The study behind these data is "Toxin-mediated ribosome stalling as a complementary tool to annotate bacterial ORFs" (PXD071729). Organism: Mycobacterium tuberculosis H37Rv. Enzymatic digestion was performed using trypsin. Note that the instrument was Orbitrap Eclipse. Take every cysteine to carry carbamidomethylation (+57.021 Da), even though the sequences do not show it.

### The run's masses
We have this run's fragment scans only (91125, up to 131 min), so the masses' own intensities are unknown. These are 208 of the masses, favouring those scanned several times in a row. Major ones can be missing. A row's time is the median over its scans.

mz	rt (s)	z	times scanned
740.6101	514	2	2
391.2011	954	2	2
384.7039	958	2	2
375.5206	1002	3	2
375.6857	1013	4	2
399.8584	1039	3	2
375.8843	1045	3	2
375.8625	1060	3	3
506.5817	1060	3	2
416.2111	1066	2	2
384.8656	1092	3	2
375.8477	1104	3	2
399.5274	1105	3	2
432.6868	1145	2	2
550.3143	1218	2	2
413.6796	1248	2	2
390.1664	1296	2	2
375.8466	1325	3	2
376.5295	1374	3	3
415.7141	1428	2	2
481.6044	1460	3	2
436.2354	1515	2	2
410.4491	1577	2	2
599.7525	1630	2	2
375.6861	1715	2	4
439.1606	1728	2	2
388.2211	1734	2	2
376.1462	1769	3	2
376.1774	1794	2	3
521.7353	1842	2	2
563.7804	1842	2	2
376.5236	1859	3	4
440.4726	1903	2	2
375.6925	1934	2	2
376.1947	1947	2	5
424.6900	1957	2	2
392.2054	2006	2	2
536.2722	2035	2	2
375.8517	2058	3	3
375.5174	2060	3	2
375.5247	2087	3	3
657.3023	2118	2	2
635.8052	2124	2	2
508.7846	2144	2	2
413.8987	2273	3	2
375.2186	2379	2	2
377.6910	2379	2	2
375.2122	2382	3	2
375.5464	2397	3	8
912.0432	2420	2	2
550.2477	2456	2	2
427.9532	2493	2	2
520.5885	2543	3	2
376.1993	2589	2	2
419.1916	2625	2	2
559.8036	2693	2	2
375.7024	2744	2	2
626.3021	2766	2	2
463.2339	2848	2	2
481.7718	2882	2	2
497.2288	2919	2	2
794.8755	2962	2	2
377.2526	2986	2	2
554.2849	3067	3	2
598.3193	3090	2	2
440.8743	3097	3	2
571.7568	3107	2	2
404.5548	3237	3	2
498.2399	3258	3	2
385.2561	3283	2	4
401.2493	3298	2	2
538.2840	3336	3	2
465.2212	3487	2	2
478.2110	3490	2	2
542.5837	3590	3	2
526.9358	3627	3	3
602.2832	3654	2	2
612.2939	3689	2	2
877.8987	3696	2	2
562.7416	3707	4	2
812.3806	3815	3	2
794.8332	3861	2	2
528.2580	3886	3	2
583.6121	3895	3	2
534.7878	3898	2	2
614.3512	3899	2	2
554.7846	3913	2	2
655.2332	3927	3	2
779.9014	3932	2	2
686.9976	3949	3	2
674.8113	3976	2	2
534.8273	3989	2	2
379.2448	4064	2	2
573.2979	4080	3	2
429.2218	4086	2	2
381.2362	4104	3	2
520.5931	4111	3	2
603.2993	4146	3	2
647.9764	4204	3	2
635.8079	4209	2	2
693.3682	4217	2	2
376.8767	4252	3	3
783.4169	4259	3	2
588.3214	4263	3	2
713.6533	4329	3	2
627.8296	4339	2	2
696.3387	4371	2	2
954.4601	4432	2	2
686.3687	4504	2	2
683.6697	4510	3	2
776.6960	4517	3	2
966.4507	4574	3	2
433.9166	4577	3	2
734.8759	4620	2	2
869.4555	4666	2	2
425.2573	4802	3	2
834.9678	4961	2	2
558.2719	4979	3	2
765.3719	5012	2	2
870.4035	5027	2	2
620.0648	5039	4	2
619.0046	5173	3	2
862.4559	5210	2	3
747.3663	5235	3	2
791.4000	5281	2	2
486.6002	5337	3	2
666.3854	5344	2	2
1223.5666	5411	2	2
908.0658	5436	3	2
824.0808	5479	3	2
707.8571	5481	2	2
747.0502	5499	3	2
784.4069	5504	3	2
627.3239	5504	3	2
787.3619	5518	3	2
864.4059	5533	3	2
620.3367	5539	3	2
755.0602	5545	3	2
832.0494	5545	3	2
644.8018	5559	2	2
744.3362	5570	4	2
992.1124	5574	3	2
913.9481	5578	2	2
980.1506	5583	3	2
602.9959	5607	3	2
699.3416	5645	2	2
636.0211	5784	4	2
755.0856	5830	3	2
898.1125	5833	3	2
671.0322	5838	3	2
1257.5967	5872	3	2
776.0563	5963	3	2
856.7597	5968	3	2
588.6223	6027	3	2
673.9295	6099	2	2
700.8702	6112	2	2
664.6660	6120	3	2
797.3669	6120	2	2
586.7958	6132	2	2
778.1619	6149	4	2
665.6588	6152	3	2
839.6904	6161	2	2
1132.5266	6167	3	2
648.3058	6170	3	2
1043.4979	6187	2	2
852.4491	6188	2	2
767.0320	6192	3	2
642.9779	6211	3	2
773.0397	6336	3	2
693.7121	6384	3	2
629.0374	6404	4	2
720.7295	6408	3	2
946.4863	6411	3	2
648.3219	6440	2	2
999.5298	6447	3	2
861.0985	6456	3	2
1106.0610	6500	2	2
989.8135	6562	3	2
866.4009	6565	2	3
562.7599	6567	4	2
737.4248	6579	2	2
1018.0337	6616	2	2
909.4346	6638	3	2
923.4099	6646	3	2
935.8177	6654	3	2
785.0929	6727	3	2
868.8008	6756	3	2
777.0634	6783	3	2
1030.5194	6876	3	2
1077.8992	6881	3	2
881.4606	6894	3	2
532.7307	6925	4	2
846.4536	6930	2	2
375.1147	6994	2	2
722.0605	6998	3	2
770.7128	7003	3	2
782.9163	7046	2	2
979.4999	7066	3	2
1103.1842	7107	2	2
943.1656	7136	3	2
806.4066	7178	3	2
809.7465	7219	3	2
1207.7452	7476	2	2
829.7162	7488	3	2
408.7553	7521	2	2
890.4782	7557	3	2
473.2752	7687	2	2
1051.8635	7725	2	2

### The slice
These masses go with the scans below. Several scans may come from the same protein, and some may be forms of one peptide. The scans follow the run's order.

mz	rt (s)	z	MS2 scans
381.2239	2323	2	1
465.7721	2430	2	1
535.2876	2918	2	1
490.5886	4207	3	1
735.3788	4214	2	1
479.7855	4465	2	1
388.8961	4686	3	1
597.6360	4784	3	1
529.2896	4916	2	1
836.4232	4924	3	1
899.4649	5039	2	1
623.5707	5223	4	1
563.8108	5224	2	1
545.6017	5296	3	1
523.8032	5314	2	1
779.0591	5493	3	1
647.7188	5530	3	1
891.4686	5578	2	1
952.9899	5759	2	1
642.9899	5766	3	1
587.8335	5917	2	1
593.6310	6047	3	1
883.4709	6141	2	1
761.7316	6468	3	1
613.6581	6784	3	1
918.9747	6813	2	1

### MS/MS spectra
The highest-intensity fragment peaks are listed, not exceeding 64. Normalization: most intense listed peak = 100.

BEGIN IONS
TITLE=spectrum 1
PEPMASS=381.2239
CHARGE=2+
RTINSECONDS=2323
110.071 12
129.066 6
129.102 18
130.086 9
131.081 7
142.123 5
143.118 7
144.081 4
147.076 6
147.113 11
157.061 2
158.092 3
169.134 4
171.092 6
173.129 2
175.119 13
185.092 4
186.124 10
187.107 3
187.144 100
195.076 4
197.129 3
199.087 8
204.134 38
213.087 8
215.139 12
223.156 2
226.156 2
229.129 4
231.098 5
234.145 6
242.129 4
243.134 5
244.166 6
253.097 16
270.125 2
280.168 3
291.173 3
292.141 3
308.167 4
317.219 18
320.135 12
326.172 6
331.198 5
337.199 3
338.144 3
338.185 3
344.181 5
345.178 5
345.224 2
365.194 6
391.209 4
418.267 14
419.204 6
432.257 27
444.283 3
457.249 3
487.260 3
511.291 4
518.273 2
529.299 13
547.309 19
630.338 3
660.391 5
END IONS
Fragment assignments:
147.113 y(1)+
204.134 y(2)+
317.219 y(3)+
418.267 y(4)+
547.309 y(5)+
660.391 y(6)+
215.139 b(2)+
344.181 b(3)+
129.102 y(1)-H2O+
130.086 y(1)-NH3+
186.124 y(2)-H2O+
187.107 y(2)-NH3+
529.299 y(5)-H2O+
197.129 b(2)-H2O+
326.172 b(3)-H2O+
187.144 a(2)+
213.087 ET-H2O internal
231.098 ET internal
243.134 LE internal
Putative peptide: TLETLGK
Reliability: 99%
Source protein: Probable fatty oxidation protein FadB (fadB, O53872)

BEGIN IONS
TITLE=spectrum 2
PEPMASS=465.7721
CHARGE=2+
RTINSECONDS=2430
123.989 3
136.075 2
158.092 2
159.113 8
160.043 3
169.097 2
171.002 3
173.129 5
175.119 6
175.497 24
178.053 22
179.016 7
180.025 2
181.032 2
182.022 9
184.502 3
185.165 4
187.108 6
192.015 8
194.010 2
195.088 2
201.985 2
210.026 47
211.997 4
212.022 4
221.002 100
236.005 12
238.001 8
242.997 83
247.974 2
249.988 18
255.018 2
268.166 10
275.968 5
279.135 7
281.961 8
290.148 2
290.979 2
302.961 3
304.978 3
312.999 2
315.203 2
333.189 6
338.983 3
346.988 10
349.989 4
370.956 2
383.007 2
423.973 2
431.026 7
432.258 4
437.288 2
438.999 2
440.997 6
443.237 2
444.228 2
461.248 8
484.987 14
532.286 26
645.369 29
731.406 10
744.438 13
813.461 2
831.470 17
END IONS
Fragment assignments:
175.119 y(1)+
333.189 y(3)+
461.248 y(4)+
532.286 y(5)+
645.369 y(6)+
744.438 y(7)+
831.470 y(8)+
187.108 b(2)+
158.092 y(1)-NH3+
443.237 y(4)-H2O+
813.461 y(8)-H2O+
169.097 b(2)-H2O+
268.166 b(3)-H2O+
159.113 a(2)+
Putative peptide: VSVLAQGTR
Reliability: 99%
Source protein: Probable fatty oxidation protein FadB (fadB, O53872)

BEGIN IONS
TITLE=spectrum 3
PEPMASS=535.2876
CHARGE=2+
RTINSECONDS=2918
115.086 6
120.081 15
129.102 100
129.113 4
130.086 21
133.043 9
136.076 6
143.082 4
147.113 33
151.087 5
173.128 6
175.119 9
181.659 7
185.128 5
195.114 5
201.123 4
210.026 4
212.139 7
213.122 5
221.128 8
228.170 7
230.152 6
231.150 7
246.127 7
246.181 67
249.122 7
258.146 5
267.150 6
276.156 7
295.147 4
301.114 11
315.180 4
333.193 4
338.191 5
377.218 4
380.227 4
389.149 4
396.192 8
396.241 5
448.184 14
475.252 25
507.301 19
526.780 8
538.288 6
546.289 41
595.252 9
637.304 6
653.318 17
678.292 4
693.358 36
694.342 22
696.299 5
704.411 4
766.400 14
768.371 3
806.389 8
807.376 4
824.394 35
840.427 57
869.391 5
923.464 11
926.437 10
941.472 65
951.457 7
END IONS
Fragment assignments:
147.113 y(1)+
246.181 y(2)+
475.252 y(5)+
546.289 y(6)+
693.358 y(7)+
840.427 y(8)+
941.472 y(9)+
230.152 b(2)+
377.218 b(3)+
824.394 b(8)+
923.464 b(9)+
129.102 y(1)-H2O+
130.086 y(1)-NH3+
228.170 y(2)-H2O+
212.139 b(2)-H2O+
213.122 b(2)-NH3+
806.389 b(8)-H2O+
807.376 b(8)-NH3+
526.780 prec-NH3++
221.128 TF-CO internal
249.122 TF internal
267.150 FF-CO internal
295.147 FF internal
301.114 AGGD internal
396.192 TFF internal
120.081 imm(F)
Putative peptide: KTFFAGGDVK
Reliability: 99%
Source protein: Probable fatty oxidation protein FadB (fadB, O53872)
Further peaks fit a co-eluting peptide: AACLDYVEK (2+), giving b(2)+ 143.082, y(2)+ 276.156, y(4)+ 538.288, y(5)+ 653.318, y(6)+ 766.400, y(7)+ 926.437

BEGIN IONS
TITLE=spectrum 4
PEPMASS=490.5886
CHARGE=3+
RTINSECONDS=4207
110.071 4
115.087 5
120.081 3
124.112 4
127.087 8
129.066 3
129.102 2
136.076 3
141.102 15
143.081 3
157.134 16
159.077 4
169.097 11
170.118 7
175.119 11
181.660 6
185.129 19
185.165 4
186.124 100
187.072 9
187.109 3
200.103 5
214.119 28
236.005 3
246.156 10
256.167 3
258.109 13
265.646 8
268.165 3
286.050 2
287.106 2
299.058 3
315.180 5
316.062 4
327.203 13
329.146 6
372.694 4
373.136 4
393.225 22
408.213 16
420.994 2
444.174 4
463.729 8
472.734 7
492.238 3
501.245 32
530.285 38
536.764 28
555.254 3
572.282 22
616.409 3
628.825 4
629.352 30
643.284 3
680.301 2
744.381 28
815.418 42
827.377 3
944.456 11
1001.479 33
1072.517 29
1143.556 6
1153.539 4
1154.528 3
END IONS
Fragment assignments:
175.119 y(1)+
246.156 y(2)+
393.225 y(3)+
530.285 y(4)+
265.646 y(4)++
629.352 y(5)+
315.180 y(5)++
744.381 y(6)+
372.694 y(6)++
815.418 y(7)+
408.213 y(7)++
944.456 y(8)+
472.734 y(8)++
1001.479 y(9)+
501.245 y(9)++
1072.517 y(10)+
536.764 y(10)++
1143.556 y(11)+
572.282 y(11)++
628.825 y(12)++
214.119 b(2)+
327.203 b(3)+
463.729 y(8)-H2O++
492.238 y(9)-H2O++
186.124 a(2)+
115.087 AA-CO internal
129.066 AG internal
143.081 AA internal
157.134 LA-CO internal
159.077 GE-CO internal
185.129 LA internal
187.072 GE internal
200.103 AAG internal
256.167 LAA internal
258.109 AGE internal
329.146 AAGE internal
373.136 GEAD internal
110.071 imm(H)
120.081 imm(F)
Putative peptide: NVLAAGEADVHFAR
Reliability: 99%
Source protein: Conserved protein (Rv1598c, O06592)

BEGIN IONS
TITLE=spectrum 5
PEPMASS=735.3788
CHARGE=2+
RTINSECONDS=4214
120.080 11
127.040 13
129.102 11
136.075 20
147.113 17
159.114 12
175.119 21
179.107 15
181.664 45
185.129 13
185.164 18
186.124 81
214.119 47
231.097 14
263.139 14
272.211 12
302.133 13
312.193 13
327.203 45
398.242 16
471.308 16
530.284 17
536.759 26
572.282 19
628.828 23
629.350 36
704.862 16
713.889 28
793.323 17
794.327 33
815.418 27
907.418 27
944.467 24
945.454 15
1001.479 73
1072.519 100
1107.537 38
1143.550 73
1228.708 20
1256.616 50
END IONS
The same neutral mass as scan 4, in a different charge state and at about the same time. Recurring here: scan 4's y(7)+, y(8)+, y(9)+, y(10)+, y(10)++, y(11)+, y(11)++ and y(12)++.
Fragment assignments:
175.119 y(1)+
530.284 y(4)+
629.350 y(5)+
815.418 y(7)+
944.467 y(8)+
1001.479 y(9)+
1072.519 y(10)+
536.759 y(10)++
1143.550 y(11)+
572.282 y(11)++
628.828 y(12)++
214.119 b(2)+
327.203 b(3)+
398.242 b(4)+
186.124 a(2)+
185.129 LA internal
120.080 imm(F)
Putative peptide: NVLAAGEADVHFAR
Reliability: 99%
Source protein: Conserved protein (Rv1598c, O06592)

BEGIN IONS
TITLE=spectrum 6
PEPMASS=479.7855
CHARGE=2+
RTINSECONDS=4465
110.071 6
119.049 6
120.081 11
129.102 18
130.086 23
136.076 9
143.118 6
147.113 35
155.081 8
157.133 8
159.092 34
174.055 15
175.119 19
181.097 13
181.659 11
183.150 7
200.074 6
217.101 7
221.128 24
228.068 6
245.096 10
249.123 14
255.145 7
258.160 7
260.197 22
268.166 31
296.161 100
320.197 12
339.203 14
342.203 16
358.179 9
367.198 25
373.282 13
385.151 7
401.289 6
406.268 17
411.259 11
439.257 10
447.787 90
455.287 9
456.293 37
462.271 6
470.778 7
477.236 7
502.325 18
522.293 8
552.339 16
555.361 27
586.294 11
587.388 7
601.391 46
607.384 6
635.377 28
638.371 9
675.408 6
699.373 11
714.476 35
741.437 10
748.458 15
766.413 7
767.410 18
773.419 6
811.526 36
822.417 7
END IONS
Fragment assignments:
147.113 y(1)+
260.197 y(2)+
373.282 y(3)+
502.325 y(4)+
601.391 y(5)+
714.476 y(6)+
811.526 y(7)+
406.268 y(7)++
245.096 b(2)+
358.179 b(3)+
586.294 b(5)+
699.373 b(6)+
129.102 y(1)-H2O+
130.086 y(1)-NH3+
181.097 b(2)-CH4SO+
522.293 b(5)-CH4SO+
635.377 b(6)-CH4SO+
748.458 b(7)-CH4SO+
217.101 a(2)+
447.787 prec-CH4SO++
470.778 prec-H2O++
342.203 LVE internal
439.257 PLVE internal
455.287 LVEI internal
552.339 PLVEI internal
Putative peptide: M[+15.9949]PLVEIIK
Reliability: 99%
Source protein: Probable fatty oxidation protein FadB (fadB, O53872)

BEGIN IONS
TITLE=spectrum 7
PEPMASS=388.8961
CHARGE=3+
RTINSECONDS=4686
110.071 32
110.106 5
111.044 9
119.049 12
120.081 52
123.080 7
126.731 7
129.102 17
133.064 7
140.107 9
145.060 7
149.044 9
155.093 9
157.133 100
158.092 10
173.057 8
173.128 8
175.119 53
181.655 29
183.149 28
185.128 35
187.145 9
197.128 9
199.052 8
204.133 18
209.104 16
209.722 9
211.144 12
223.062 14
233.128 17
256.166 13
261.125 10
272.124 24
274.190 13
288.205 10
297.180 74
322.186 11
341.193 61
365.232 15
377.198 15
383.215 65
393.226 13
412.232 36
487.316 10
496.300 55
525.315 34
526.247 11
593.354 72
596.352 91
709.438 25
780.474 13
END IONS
Fragment assignments:
204.133 y(2)+
341.193 y(3)+
412.232 y(4)+
525.315 y(5)+
596.352 y(6)+
709.438 y(7)+
780.474 y(8)+
173.057 b(2)+
272.124 b(3)+
129.102 y(1)-H2O+
145.060 a(2)+
383.215 prec-NH3+++
256.166 AIA internal
322.186 LAH internal
393.226 ALAH internal
110.071 imm(H)
Putative peptide: DGVLAIALAHGK
Reliability: 99%
Source protein: Conserved protein (Rv1598c, O06592)

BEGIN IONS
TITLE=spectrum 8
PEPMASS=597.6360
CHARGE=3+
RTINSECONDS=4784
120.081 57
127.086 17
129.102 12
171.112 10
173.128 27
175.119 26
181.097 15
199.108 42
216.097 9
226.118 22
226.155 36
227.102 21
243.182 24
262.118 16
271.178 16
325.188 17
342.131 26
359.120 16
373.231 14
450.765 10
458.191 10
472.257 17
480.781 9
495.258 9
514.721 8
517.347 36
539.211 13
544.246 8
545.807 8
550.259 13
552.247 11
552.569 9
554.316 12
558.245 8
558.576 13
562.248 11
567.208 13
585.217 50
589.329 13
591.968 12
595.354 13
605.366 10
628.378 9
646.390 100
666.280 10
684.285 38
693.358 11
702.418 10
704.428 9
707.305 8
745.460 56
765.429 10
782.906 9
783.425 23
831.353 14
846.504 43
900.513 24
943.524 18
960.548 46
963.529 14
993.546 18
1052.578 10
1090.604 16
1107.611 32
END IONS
Fragment assignments:
175.119 y(1)+
517.347 y(4)+
646.390 y(5)+
745.460 y(6)+
373.231 y(6)++
846.504 y(7)+
960.548 y(8)+
480.781 y(8)++
1107.611 y(9)+
554.316 y(9)++
782.906 y(14)++
227.102 b(2)+
342.131 b(3)+
585.217 b(6)+
684.285 b(7)+
831.353 b(8)+
628.378 y(5)-H2O+
943.524 y(8)-NH3+
1090.604 y(9)-NH3+
545.807 y(9)-NH3++
567.208 b(6)-H2O+
666.280 b(7)-H2O+
199.108 a(2)+
591.968 prec-NH3+++
216.097 NT internal
262.118 FN internal
359.120 DAGD internal
120.081 imm(F)
Putative peptide: PEDAGDVFNTVETIKR
Reliability: 99%
Source protein: Probable fatty oxidation protein FadB (fadB, O53872)

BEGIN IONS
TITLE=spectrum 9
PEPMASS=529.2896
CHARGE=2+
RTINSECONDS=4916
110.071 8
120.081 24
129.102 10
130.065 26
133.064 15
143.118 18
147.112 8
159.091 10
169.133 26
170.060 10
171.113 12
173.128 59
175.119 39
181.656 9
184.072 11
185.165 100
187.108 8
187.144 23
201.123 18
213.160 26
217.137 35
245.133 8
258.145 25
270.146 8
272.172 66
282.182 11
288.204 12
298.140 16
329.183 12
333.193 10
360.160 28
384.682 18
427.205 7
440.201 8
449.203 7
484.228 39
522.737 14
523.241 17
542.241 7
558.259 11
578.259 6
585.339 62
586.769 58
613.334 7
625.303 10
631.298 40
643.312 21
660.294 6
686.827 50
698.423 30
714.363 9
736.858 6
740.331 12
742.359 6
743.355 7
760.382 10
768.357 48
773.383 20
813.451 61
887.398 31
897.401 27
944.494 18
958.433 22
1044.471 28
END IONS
Fragment assignments:
175.119 y(1)+
288.204 y(2)+
585.339 y(5)+
698.423 y(6)+
813.451 y(7)+
944.494 y(8)+
245.133 b(2)+
360.160 b(3)+
217.137 a(2)+
282.182 LPA internal
298.140 PAE internal
Putative peptide: IMDLPAEIR
Reliability: 99%
Source protein: Long-chain-fatty-acid--CoA ligase FadD13 (fadD12, O06831)
Further peaks fit a co-eluting peptide: IVSIGAFEHFGHDR (3+), giving b(2)+ 213.160, y(3)+ 427.205, y(4)+ 484.228, y(5)+ 631.298, y(6)+ 768.357, y(7)+ 897.401, y(8)+ 1044.471

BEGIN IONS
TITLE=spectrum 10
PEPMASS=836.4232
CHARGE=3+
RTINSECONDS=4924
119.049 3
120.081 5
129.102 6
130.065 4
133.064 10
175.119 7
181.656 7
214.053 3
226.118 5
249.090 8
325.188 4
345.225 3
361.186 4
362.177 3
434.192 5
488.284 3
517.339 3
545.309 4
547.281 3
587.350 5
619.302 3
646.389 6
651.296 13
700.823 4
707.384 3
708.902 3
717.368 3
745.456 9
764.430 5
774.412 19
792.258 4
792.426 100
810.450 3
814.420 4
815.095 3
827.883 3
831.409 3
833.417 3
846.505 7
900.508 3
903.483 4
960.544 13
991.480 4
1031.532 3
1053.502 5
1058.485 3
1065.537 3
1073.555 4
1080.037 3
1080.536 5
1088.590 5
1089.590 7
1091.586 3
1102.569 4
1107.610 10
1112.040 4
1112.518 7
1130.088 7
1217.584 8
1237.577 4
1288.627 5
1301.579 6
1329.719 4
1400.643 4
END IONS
Relative to scan 8, the neutral mass is about 716.36 Da heavier. Recurring here: that scan's y(1)+, y(4)+, y(5)+, y(6)+, y(7)+, y(8)+ and y(9)+. Shifted by that mass: scan 8's b(3)+ to 1058.485 (b(9)+ here), b(6)+ to 1301.579 (b(12)+ here), b(7)+ to 1400.643 (b(13)+ here).
Fragment assignments:
175.119 y(1)+
517.339 y(4)+
646.389 y(5)+
745.456 y(6)+
846.505 y(7)+
960.544 y(8)+
1107.610 y(9)+
1073.555 y(19)++
1130.088 y(20)++
249.090 b(2)+
362.177 b(3)+
717.368 b(6)+
814.420 b(7)+
1058.485 b(9)+
1301.579 b(12)+
651.296 b(12)++
1400.643 b(13)+
700.823 b(13)++
1089.590 y(9)-H2O+
545.309 y(9)-H2O++
1065.537 b(10)-CH4SO+
1112.518 b(10)-NH3+
1237.577 b(12)-CH4SO+
815.095 prec-CH4SO+++
361.186 VFN internal
120.081 imm(F)
Putative peptide: TM[+15.9949]IQARPEDAGDVFNTVETIKR
Reliability: 99%
Source protein: Probable fatty oxidation protein FadB (fadB, O53872)

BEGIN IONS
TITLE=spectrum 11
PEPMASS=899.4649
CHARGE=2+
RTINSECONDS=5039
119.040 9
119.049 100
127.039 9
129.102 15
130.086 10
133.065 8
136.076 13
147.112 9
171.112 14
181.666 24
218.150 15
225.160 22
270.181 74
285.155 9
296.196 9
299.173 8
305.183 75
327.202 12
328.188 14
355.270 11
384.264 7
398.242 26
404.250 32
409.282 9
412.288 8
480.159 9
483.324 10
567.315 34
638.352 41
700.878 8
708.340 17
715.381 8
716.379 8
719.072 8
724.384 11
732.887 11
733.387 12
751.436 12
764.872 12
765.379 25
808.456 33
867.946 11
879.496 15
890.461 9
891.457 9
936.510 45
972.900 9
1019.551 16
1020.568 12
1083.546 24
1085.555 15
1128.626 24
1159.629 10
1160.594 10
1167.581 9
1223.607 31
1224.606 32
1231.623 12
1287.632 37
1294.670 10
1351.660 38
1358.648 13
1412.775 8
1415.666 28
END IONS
Fragment assignments:
147.112 y(1)+
218.150 y(2)+
305.183 y(3)+
404.250 y(4)+
567.315 y(5)+
638.352 y(6)+
751.436 y(7)+
808.456 y(8)+
879.496 y(9)+
936.510 y(10)+
1083.546 y(11)+
1358.648 y(14)+
1415.666 y(15)+
708.340 y(15)++
764.872 y(16)++
171.112 b(2)+
270.181 b(3)+
715.381 b(8)+
1160.594 b(13)+
1231.623 b(14)+
129.102 y(1)-H2O+
130.086 y(1)-NH3+
1019.551 y(11)-CH4SO+
1223.607 y(13)-CH4SO+
1351.660 y(15)-CH4SO+
890.461 prec-H2O++
299.173 LGAG internal
327.202 GVLG internal
136.076 imm(Y)
1224.606 y(13)-CH4SO+ M+1
Putative peptide: IGVLGAGM[+15.9949]M[+15.9949]GAGIAYVSAK
Reliability: 99%
Source protein: Probable fatty oxidation protein FadB (fadB, O53872)

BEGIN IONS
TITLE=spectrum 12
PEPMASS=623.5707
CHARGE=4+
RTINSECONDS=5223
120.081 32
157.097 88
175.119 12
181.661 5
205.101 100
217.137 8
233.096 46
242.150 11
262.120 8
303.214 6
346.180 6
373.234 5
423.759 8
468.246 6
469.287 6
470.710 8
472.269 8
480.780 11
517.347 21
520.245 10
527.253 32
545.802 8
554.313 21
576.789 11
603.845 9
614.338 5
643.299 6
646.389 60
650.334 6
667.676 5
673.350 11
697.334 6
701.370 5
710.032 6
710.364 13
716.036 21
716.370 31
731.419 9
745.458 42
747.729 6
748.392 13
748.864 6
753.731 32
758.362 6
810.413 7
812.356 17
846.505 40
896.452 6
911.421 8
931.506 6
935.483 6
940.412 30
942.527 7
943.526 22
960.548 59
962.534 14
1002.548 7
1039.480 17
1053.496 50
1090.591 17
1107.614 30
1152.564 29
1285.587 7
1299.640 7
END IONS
Relative to scan 10, the neutral mass is about 15.99 Da lighter. The peaks in common include that scan's y(1)+, y(4)+, y(5)+, y(6)+, y(7)+, y(8)+ and y(9)+. Moved by the same mass, divided by the ion's charge: that scan's b(2)+ to 233.096, b(3)+ to 346.180, b(12)+ to 1285.587, b(12)++ to 643.299.
Fragment assignments:
175.119 y(1)+
303.214 y(2)+
517.347 y(4)+
646.389 y(5)+
745.458 y(6)+
373.234 y(6)++
846.505 y(7)+
423.759 y(7)++
960.548 y(8)+
480.780 y(8)++
1107.614 y(9)+
554.313 y(9)++
603.845 y(10)++
673.350 y(18)+++
716.036 y(19)+++
753.731 y(20)+++
233.096 b(2)+
346.180 b(3)+
1285.587 b(12)+
643.299 b(12)++
943.526 y(8)-NH3+
472.269 y(8)-NH3++
1090.591 y(9)-NH3+
545.802 y(9)-NH3++
205.101 a(2)+
242.150 IQ internal
262.120 FN internal
469.287 IQAR internal
120.081 imm(F)
716.370 y(19)+++ M+1
Putative peptide: TMIQARPEDAGDVFNTVETIKR
Reliability: 99%
Source protein: Probable fatty oxidation protein FadB (fadB, O53872)

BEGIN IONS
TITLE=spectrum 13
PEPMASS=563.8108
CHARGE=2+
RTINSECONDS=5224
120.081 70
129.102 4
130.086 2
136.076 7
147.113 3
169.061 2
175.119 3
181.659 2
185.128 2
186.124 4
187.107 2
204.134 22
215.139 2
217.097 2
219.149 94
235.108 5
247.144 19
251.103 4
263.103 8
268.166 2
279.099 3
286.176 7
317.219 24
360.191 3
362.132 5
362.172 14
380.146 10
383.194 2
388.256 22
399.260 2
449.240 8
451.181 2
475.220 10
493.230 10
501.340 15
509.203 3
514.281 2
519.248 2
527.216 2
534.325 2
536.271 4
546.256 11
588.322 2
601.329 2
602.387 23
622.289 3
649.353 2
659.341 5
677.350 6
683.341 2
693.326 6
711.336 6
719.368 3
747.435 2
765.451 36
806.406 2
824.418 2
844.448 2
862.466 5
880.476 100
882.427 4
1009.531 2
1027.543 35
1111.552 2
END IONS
Fragment assignments:
147.113 y(1)+
204.134 y(2)+
317.219 y(3)+
388.256 y(4)+
501.340 y(5)+
602.387 y(6)+
765.451 y(7)+
880.476 y(8)+
1027.543 y(9)+
514.281 y(9)++
247.144 b(2)+
362.172 b(3)+
129.102 y(1)-H2O+
130.086 y(1)-NH3+
186.124 y(2)-H2O+
187.107 y(2)-NH3+
747.435 y(7)-H2O+
862.466 y(8)-H2O+
1009.531 y(9)-H2O+
219.149 a(2)+
185.128 LA internal
215.139 TL internal
235.108 FD-CO internal
251.103 DY-CO internal
263.103 FD internal
268.166 TLA-H2O internal
279.099 DY internal
286.176 TLA internal
362.132 DYT-H2O internal
380.146 DYT internal
399.260 TLAI internal
449.240 YTLA internal
493.230 DYTL internal
527.216 FDYT internal
120.081 imm(F)
136.076 imm(Y)
Putative peptide: VFDYTLAIGK
Reliability: 99%
Source protein: Probable fatty oxidation protein FadB (fadB, O53872)

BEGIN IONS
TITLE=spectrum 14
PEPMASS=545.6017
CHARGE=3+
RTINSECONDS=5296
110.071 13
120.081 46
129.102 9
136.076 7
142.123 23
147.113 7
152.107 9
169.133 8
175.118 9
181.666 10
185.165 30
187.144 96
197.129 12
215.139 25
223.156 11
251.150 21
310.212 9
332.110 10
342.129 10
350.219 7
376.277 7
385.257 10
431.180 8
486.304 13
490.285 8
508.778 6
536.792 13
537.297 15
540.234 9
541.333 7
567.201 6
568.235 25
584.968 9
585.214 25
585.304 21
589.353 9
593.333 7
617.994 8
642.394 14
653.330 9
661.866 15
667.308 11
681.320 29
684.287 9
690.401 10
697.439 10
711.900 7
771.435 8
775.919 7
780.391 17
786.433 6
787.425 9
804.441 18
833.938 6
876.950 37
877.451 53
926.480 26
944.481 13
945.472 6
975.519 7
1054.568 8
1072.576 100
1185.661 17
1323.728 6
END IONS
Against scan 8, this peptide measures about 156.10 Da lighter. Recurring here: that scan's b(3)+, b(6)+ and b(7)+. Moved by the same mass: scan 8's y(5)+ to 490.285 (y(4)+ here), y(6)+ to 589.353 (y(5)+ here), y(7)+ to 690.401 (y(6)+ here), y(8)+ to 804.441 (y(7)+ here).
Fragment assignments:
147.113 y(1)+
490.285 y(4)+
589.353 y(5)+
690.401 y(6)+
804.441 y(7)+
342.129 b(3)+
585.214 b(6)+
684.287 b(7)+
129.102 y(1)-H2O+
786.433 y(7)-H2O+
787.425 y(7)-NH3+
567.201 b(6)-H2O+
120.081 imm(F)
Putative peptide: PEDAGDVFNTVETIK
Reliability: 99%
Source protein: Probable fatty oxidation protein FadB (fadB, O53872)

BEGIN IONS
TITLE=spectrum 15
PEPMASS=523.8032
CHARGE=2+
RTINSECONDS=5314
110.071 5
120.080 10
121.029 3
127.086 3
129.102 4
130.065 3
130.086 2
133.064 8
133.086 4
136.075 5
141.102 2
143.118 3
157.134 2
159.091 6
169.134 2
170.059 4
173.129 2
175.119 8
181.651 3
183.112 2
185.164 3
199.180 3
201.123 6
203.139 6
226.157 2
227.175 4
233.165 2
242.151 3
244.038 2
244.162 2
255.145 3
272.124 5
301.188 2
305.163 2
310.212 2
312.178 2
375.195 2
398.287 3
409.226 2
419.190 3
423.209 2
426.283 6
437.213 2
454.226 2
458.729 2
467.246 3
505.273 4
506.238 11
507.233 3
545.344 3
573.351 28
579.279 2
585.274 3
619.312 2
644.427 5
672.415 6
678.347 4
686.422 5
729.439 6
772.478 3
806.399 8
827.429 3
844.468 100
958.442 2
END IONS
Fragment assignments:
203.139 y(2)+
426.283 b(4)+
573.351 b(5)+
672.415 b(6)+
729.439 b(7)+
844.468 b(8)+
398.287 a(4)+
644.427 a(6)+
272.124 VGD internal
419.190 FVGD internal
120.080 imm(F)
Putative peptide: RIGVFVGDIA
Reliability: 98%
Source protein: Conserved protein (Rv1598c, O06592)

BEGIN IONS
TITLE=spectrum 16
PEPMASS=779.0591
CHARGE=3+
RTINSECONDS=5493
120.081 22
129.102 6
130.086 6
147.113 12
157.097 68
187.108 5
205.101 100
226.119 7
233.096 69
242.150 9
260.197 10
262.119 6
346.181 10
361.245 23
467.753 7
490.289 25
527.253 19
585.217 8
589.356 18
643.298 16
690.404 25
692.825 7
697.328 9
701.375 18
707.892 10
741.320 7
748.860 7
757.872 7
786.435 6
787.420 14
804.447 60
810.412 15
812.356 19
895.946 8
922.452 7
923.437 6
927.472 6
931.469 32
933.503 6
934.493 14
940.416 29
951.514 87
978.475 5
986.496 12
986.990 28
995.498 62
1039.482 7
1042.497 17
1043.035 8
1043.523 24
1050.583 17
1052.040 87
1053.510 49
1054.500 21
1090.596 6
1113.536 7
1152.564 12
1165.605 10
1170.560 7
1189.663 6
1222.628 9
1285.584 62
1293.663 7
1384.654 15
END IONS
Compared with scan 12, the neutral mass is about 156.10 Da lighter. Recurring here: that scan's b(2)+, b(3)+, b(12)+ and b(12)++. Shifted by that mass: that scan's y(2)+ to 147.113 (y(1)+ here), y(4)+ to 361.245 (y(3)+ here), y(5)+ to 490.289 (y(4)+ here), y(6)+ to 589.356 (y(5)+ here), y(7)+ to 690.404 (y(6)+ here).
Fragment assignments:
147.113 y(1)+
260.197 y(2)+
361.245 y(3)+
490.289 y(4)+
589.356 y(5)+
690.404 y(6)+
804.447 y(7)+
951.514 y(8)+
1050.583 y(9)+
1165.605 y(10)+
1222.628 y(11)+
1293.663 y(12)+
895.946 y(16)++
931.469 y(17)++
995.498 y(18)++
1052.040 y(19)++
233.096 b(2)+
346.181 b(3)+
701.375 b(6)+
927.472 b(8)+
1042.497 b(9)+
1113.536 b(10)+
1170.560 b(11)+
1285.584 b(12)+
643.298 b(12)++
1384.654 b(13)+
692.825 b(13)++
923.437 b(17)++
129.102 y(1)-H2O+
130.086 y(1)-NH3+
786.435 y(7)-H2O+
787.420 y(7)-NH3+
933.503 y(8)-H2O+
934.493 y(8)-NH3+
467.753 y(8)-NH3++
986.496 y(18)-H2O++
986.990 y(18)-NH3++
1043.035 y(19)-H2O++
1043.523 y(19)-NH3++
205.101 a(2)+
242.150 IQ internal
262.119 FN internal
585.217 PEDAGD internal
120.081 imm(F)
Putative peptide: TMIQARPEDAGDVFNTVETIK
Reliability: 99%
Source protein: Probable fatty oxidation protein FadB (fadB, O53872)

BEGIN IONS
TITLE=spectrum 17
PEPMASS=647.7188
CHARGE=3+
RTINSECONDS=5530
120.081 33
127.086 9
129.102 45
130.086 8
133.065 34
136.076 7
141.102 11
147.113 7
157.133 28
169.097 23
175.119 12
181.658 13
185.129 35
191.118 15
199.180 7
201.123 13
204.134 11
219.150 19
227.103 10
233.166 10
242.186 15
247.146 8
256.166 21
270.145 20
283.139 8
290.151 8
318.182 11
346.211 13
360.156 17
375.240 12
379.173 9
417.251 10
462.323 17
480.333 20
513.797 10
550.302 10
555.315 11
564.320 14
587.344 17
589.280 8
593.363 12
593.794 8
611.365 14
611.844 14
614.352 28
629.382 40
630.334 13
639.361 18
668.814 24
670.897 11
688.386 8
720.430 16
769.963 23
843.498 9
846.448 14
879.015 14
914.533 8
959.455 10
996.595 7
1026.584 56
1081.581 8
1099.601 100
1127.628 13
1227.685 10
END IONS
Fragment assignments:
147.113 y(1)+
587.344 y(5)+
688.386 y(6)+
1099.601 y(11)+
550.302 y(11)++
1227.685 y(12)+
614.352 y(12)++
670.897 y(13)++
720.430 y(14)++
769.963 y(15)++
843.498 y(16)++
879.015 y(17)++
914.533 y(18)++
185.129 b(2)+
256.166 b(3)+
129.102 y(1)-H2O+
130.086 y(1)-NH3+
242.186 y(2)-H2O+
1081.581 y(11)-H2O+
157.133 a(2)+
270.145 ATP internal
290.151 AAF internal
318.182 AFV internal
346.211 FVV internal
417.251 AFVV internal
120.081 imm(F)
Putative peptide: LAAFVVLKPGVSATPETLK
Reliability: 99%
Source protein: Long-chain-fatty-acid--CoA ligase FadD13 (fadD12, O06831)

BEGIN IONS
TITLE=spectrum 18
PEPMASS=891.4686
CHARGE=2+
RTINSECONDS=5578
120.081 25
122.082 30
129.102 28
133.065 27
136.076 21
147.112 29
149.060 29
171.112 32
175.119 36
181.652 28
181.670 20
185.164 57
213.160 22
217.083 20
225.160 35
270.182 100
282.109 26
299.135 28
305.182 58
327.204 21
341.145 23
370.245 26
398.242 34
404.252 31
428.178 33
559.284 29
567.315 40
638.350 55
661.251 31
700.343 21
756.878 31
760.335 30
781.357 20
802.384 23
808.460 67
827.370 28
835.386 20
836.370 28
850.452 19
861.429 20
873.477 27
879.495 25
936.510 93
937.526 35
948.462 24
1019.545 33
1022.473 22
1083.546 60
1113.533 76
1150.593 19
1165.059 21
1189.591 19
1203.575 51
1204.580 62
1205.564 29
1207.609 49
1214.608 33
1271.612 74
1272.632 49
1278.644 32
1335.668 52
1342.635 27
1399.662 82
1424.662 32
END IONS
Compared with scan 11, this peptide measures about 15.99 Da lighter. The peaks in common include that scan's y(3)+, y(4)+, y(5)+, y(6)+, y(8)+, y(9)+, y(10)+ and y(11)+. Moved by the same mass, divided by the ion's charge: scan 11's y(14)+ to 1342.635, y(15)+ to 1399.662, y(15)++ to 700.343, y(16)++ to 756.878.
Fragment assignments:
147.112 y(1)+
305.182 y(3)+
404.252 y(4)+
567.315 y(5)+
638.350 y(6)+
808.460 y(8)+
879.495 y(9)+
936.510 y(10)+
1083.546 y(11)+
1214.608 y(12)+
1271.612 y(13)+
1342.635 y(14)+
1399.662 y(15)+
700.343 y(15)++
756.878 y(16)++
171.112 b(2)+
270.182 b(3)+
129.102 y(1)-H2O+
1019.545 y(11)-CH4SO+
1150.593 y(12)-CH4SO+
1207.609 y(13)-CH4SO+
1278.644 y(14)-CH4SO+
1335.668 y(15)-CH4SO+
327.204 GVLG internal
136.076 imm(Y)
Putative peptide: IGVLGAGMM[+15.9949]GAGIAYVSAK
Reliability: 98%
Source protein: Probable fatty oxidation protein FadB (fadB, O53872)

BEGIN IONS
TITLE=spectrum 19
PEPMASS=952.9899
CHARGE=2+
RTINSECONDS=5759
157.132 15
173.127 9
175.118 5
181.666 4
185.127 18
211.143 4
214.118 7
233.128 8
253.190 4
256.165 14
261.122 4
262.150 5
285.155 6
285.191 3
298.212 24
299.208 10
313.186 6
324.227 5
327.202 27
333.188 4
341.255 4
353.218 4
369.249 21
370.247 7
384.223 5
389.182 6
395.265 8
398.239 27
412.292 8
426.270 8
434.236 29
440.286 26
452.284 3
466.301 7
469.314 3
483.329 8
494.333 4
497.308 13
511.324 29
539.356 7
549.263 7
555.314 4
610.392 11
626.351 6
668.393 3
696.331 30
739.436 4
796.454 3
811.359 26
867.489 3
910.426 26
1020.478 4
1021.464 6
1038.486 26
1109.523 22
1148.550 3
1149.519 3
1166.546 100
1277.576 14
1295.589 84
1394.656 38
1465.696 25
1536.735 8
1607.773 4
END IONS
Fragment assignments:
175.118 y(1)+
262.150 y(2)+
333.188 y(3)+
434.236 y(4)+
549.263 y(5)+
696.331 y(6)+
811.359 y(7)+
910.426 y(8)+
1038.486 y(9)+
1109.523 y(10)+
1166.546 y(11)+
1295.589 y(12)+
1394.656 y(13)+
1465.696 y(14)+
1536.735 y(15)+
1607.773 y(16)+
185.127 b(2)+
298.212 b(3)+
369.249 b(4)+
440.286 b(5)+
511.324 b(6)+
610.392 b(7)+
739.436 b(8)+
796.454 b(9)+
867.489 b(10)+
1020.478 y(9)-H2O+
1021.464 y(9)-NH3+
1149.519 y(11)-NH3+
1277.576 y(12)-H2O+
157.132 a(2)+
341.255 a(4)+
412.292 a(5)+
483.329 a(6)+
214.118 AAA internal
256.165 LAA internal
313.186 AAAV internal
327.202 LAAA internal
Putative peptide: AILAAAVEGAQVDFDTASR
Reliability: 99%
Source protein: Probable fatty oxidation protein FadB (fadB, O53872)

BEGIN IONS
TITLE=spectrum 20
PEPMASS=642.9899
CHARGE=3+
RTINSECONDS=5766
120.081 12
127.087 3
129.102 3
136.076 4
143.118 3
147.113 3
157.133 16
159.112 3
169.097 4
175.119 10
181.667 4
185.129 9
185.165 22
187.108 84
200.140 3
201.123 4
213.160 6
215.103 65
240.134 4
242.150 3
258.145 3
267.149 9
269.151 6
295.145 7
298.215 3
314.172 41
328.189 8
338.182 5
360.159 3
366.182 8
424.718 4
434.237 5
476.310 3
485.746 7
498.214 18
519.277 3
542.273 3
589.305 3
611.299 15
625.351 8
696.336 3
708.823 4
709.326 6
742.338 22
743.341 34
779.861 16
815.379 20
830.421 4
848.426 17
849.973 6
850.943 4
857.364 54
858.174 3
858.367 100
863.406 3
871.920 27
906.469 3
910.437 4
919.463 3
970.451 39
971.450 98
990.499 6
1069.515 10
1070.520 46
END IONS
Fragment assignments:
175.119 y(1)+
434.237 y(4)+
696.336 y(6)+
910.437 y(8)+
708.823 y(13)++
779.861 y(15)++
815.379 y(16)++
871.920 y(17)++
185.129 b(2)+
298.215 b(3)+
863.406 y(17)-NH3++
919.463 y(18)-H2O++
157.133 a(2)+
120.081 imm(F)
709.326 y(13)++ M+1
Putative peptide: AILAAAVEGAQVDFDTASR + a sodium ion in place of a proton (+21.982 Da) (site open)
Reliability: 35%
Competing matches: something unlisted - 65%
Source protein: Probable fatty oxidation protein FadB (fadB, O53872), if the peptide is right

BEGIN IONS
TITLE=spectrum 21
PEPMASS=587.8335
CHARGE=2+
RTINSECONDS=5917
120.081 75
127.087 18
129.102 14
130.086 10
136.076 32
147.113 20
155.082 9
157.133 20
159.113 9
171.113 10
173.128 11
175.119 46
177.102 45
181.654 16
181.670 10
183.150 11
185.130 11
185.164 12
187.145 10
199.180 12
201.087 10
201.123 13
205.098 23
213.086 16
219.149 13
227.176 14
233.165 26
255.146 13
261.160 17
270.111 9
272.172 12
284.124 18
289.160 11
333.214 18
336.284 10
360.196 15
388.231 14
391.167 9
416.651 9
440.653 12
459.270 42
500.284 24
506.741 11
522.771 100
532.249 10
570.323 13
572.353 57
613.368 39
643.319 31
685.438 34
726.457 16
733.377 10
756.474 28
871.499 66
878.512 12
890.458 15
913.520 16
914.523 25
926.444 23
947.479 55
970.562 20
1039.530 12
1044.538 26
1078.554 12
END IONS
Fragment assignments:
175.119 y(1)+
289.160 y(2)+
388.231 y(3)+
459.270 y(4)+
572.353 y(5)+
685.438 y(6)+
756.474 y(7)+
871.499 y(8)+
970.562 y(9)+
205.098 b(2)+
177.102 a(2)+
120.081 imm(F)
Putative peptide: GFVDALLAVNR
Reliability: 99%
Source protein: Long-chain-fatty-acid--CoA ligase FadD13 (fadD12, O06831)

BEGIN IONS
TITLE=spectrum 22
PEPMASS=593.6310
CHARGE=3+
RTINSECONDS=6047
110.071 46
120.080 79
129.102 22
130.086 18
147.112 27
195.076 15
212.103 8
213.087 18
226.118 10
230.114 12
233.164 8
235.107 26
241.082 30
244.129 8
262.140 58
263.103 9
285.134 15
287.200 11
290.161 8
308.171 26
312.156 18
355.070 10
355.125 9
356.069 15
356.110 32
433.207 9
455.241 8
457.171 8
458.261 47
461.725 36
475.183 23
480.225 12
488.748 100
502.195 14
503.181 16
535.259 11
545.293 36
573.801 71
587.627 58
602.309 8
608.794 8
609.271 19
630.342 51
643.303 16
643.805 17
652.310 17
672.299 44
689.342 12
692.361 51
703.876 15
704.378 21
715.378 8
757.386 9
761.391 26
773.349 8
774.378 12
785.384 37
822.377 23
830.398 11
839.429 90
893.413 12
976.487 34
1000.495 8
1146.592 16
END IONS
Fragment assignments:
147.112 y(1)+
262.140 y(2)+
458.261 y(4)+
545.293 y(5)+
692.361 y(6)+
839.429 y(7)+
976.487 y(8)+
488.748 y(8)++
1146.592 y(10)+
573.801 y(10)++
630.342 y(11)++
703.876 y(12)++
761.391 y(13)++
129.102 y(1)-H2O+
130.086 y(1)-NH3+
244.129 y(2)-H2O+
241.082 b(2)-NH3+
355.125 b(3)-H2O+
356.110 b(3)-NH3+
502.195 b(4)-H2O+
503.181 b(4)-NH3+
672.299 b(6)-H2O+
785.384 b(7)-H2O+
461.725 b(8)-H2O++
535.259 b(9)-H2O++
608.794 b(10)-H2O++
652.310 b(11)-H2O++
230.114 a(2)+
587.627 prec-H2O+++
235.107 FS internal
263.103 DF internal
285.134 HF internal
308.171 GIH internal
312.156 PVD internal
433.207 DFIG internal
455.241 GIHF internal
110.071 imm(H)
120.080 imm(F)
704.378 y(12)++ M+1
Putative peptide: QEDFIGIHFFSPVDK
Reliability: 99%
Source protein: Probable fatty oxidation protein FadB (fadB, O53872)

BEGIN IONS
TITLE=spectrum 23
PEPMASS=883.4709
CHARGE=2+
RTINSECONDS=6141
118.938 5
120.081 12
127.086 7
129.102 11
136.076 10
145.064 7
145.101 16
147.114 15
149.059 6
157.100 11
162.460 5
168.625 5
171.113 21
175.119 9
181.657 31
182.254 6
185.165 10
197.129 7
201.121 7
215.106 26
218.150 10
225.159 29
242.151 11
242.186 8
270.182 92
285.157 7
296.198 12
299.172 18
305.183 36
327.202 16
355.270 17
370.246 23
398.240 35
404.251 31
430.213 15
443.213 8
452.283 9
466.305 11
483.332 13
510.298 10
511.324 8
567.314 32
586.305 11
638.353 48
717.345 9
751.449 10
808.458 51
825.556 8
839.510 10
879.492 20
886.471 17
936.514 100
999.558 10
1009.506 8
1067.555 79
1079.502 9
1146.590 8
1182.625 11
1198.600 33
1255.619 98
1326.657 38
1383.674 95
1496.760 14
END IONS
Relative to scan 18, this peptide measures about 16.00 Da lighter. The peaks in common include that scan's y(1)+, y(3)+, y(4)+, y(5)+, y(6)+, y(8)+, y(9)+ and y(10)+. Moved by the same mass: scan 18's y(11)+ to 1067.555, y(12)+ to 1198.600, y(13)+ to 1255.619, y(14)+ to 1326.657, y(15)+ to 1383.674.
Fragment assignments:
147.114 y(1)+
218.150 y(2)+
305.183 y(3)+
404.251 y(4)+
567.314 y(5)+
638.353 y(6)+
808.458 y(8)+
879.492 y(9)+
936.514 y(10)+
1067.555 y(11)+
1198.600 y(12)+
1255.619 y(13)+
1326.657 y(14)+
1383.674 y(15)+
1496.760 y(16)+
171.113 b(2)+
270.182 b(3)+
511.324 b(6)+
129.102 y(1)-H2O+
201.121 y(2)-NH3+
242.186 a(3)+
483.332 a(6)+
242.151 LGA internal
299.172 LGAG internal
327.202 GVLG internal
136.076 imm(Y)
Putative peptide: IGVLGAGMMGAGIAYVSAK
Reliability: 99%
Source protein: Probable fatty oxidation protein FadB (fadB, O53872)

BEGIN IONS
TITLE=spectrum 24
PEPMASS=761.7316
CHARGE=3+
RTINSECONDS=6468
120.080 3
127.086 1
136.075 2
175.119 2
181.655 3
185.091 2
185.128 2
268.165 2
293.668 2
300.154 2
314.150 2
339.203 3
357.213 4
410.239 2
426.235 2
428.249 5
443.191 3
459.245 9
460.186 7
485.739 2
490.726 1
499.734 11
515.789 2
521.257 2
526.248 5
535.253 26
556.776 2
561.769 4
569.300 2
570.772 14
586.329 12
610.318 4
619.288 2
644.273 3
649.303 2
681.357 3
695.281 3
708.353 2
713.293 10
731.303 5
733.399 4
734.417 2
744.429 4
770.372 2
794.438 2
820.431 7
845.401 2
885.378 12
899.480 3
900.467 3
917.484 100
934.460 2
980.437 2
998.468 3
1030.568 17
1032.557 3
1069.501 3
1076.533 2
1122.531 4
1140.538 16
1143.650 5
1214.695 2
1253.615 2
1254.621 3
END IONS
Fragment assignments:
175.119 y(1)+
586.329 y(5)+
293.668 y(5)++
733.399 y(6)+
820.431 y(7)+
917.484 y(8)+
459.245 y(8)++
1030.568 y(9)+
515.789 y(9)++
1143.650 y(10)+
1214.695 y(11)+
460.186 b(5)+
644.273 b(7)+
731.303 b(8)+
885.378 b(10)+
998.468 b(11)+
1069.501 b(12)+
1140.538 b(13)+
1253.615 b(14)+
569.300 y(5)-NH3+
899.480 y(8)-H2O+
900.467 y(8)-NH3+
713.293 b(8)-H2O+
934.460 b(11)-CH4SO+
1076.533 b(13)-CH4SO+
1122.531 b(13)-H2O+
185.091 PS internal
185.128 LA internal
268.165 PGL internal
339.203 PGLA internal
410.239 PGLAA internal
120.080 imm(F)
1254.621 b(14)+ M+1
Putative peptide: M[+15.9949]PGGTPSSPGLAAILPSFPSNLR
Reliability: 99%
Source protein: Probable fatty oxidation protein FadB (fadB, O53872)

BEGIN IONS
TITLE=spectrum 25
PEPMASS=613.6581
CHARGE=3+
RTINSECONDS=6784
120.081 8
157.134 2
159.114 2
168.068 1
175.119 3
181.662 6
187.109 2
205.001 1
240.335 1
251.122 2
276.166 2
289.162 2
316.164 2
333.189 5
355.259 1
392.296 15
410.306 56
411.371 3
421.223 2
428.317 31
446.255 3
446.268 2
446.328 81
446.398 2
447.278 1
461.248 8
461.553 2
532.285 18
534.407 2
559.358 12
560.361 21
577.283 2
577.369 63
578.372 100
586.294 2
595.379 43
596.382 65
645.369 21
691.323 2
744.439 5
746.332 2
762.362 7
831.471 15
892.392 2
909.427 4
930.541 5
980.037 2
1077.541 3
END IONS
Compared with scan 2, the neutral mass is about 908.42 Da heavier. Recurring here: that scan's y(1)+, y(3)+, y(4)+, y(5)+, y(6)+, y(7)+ and y(8)+.
Fragment assignments:
175.119 y(1)+
276.166 y(2)+
333.189 y(3)+
461.248 y(4)+
532.285 y(5)+
645.369 y(6)+
744.439 y(7)+
831.471 y(8)+
930.541 y(9)+
577.283 b(5)+
691.323 b(6)+
762.362 b(7)+
909.427 b(8)+
316.164 y(3)-NH3+
251.122 a(2)+
120.081 imm(F)
Putative peptide: MFGIQNAFVSVLAQGTR
Reliability: 99%
Source protein: Probable fatty oxidation protein FadB (fadB, O53872)

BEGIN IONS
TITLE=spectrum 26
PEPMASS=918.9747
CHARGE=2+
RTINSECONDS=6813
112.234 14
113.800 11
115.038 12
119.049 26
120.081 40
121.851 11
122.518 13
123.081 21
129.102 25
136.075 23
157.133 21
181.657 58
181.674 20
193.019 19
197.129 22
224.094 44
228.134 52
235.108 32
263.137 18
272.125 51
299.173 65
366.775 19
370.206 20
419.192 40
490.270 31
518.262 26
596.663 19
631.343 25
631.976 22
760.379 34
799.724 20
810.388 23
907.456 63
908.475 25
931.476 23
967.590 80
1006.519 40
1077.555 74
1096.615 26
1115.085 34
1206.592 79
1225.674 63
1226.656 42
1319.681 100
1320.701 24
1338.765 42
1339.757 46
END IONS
Fragment assignments:
907.456 y(7)+
1006.519 y(8)+
1319.681 y(11)+
272.125 b(3)+
419.192 b(4)+
518.262 b(5)+
631.343 b(6)+
760.379 b(7)+
1077.555 b(10)+
1206.592 b(11)+
129.102 a(2)+
120.081 imm(F)
Putative peptide: GVDFVIEAVFENQELK
Reliability: 99%
Source protein: Probable fatty oxidation protein FadB (fadB, O53872)

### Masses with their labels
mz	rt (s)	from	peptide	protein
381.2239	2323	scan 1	TLETLGK	fadB
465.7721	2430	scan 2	VSVLAQGTR	fadB
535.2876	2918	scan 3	KTFFAGGDVK	fadB
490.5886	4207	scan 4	NVLAAGEADVHFAR	Conserved protein (O06592)
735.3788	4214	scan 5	NVLAAGEADVHFAR	Conserved protein (O06592)
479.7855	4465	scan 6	M[+15.9949]PLVEIIK	fadB
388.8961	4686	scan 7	DGVLAIALAHGK	Conserved protein (O06592)
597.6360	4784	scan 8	PEDAGDVFNTVETIKR	fadB
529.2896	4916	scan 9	IMDLPAEIR	fadD12
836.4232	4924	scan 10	TM[+15.9949]IQARPEDAGDVFNTVETIKR	fadB
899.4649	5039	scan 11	IGVLGAGM[+15.9949]M[+15.9949]GAGIAYVSAK	fadB
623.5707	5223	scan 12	TMIQARPEDAGDVFNTVETIKR	fadB
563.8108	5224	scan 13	VFDYTLAIGK	fadB
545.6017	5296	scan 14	PEDAGDVFNTVETIK	fadB
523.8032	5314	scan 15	RIGVFVGDIA	Conserved protein (O06592)
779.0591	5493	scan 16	TMIQARPEDAGDVFNTVETIK	fadB
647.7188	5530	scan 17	LAAFVVLKPGVSATPETLK	fadD12
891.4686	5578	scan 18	IGVLGAGMM[+15.9949]GAGIAYVSAK	fadB
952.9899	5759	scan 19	AILAAAVEGAQVDFDTASR	fadB
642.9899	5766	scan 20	AILAAAVEGAQVDFDTASR plus a sodium ion in place of a proton (+21.982 Da), site not determined (only a guess)	fadB, if the peptide is right
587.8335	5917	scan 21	GFVDALLAVNR	fadD12
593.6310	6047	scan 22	QEDFIGIHFFSPVDK	fadB
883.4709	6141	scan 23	IGVLGAGMMGAGIAYVSAK	fadB
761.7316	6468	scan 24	M[+15.9949]PGGTPSSPGLAAILPSFPSNLR	fadB
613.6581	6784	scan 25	MFGIQNAFVSVLAQGTR	fadB
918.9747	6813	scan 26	GVDFVIEAVFENQELK	fadB

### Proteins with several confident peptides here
- Scans 1, 2, 3, 6, 8, 10, 11, 12, 13, 14, 16, 18, 19, 22, 23, 24, 25 and 26: 15 peptides of Probable fatty oxidation protein FadB (fadB, O53872). These scans cover residues 62-93, 97-103, 159-175, 228-250, 263-281, 328-346, 404-419, 455-477 and 489-498 of its 720 residues. Scan 20 may belong here too.
- Scans 4, 5, 7 and 15: 3 peptides of Conserved protein (Rv1598c, O06592). These scans cover residues 67-78, 84-97 and 127-136 of its 136 residues.
- Scans 9, 17 and 21: 3 peptides of Long-chain-fatty-acid--CoA ligase FadD13 (fadD12, O06831). These scans cover residues 101-111, 293-301 and 476-494 of its 535 residues.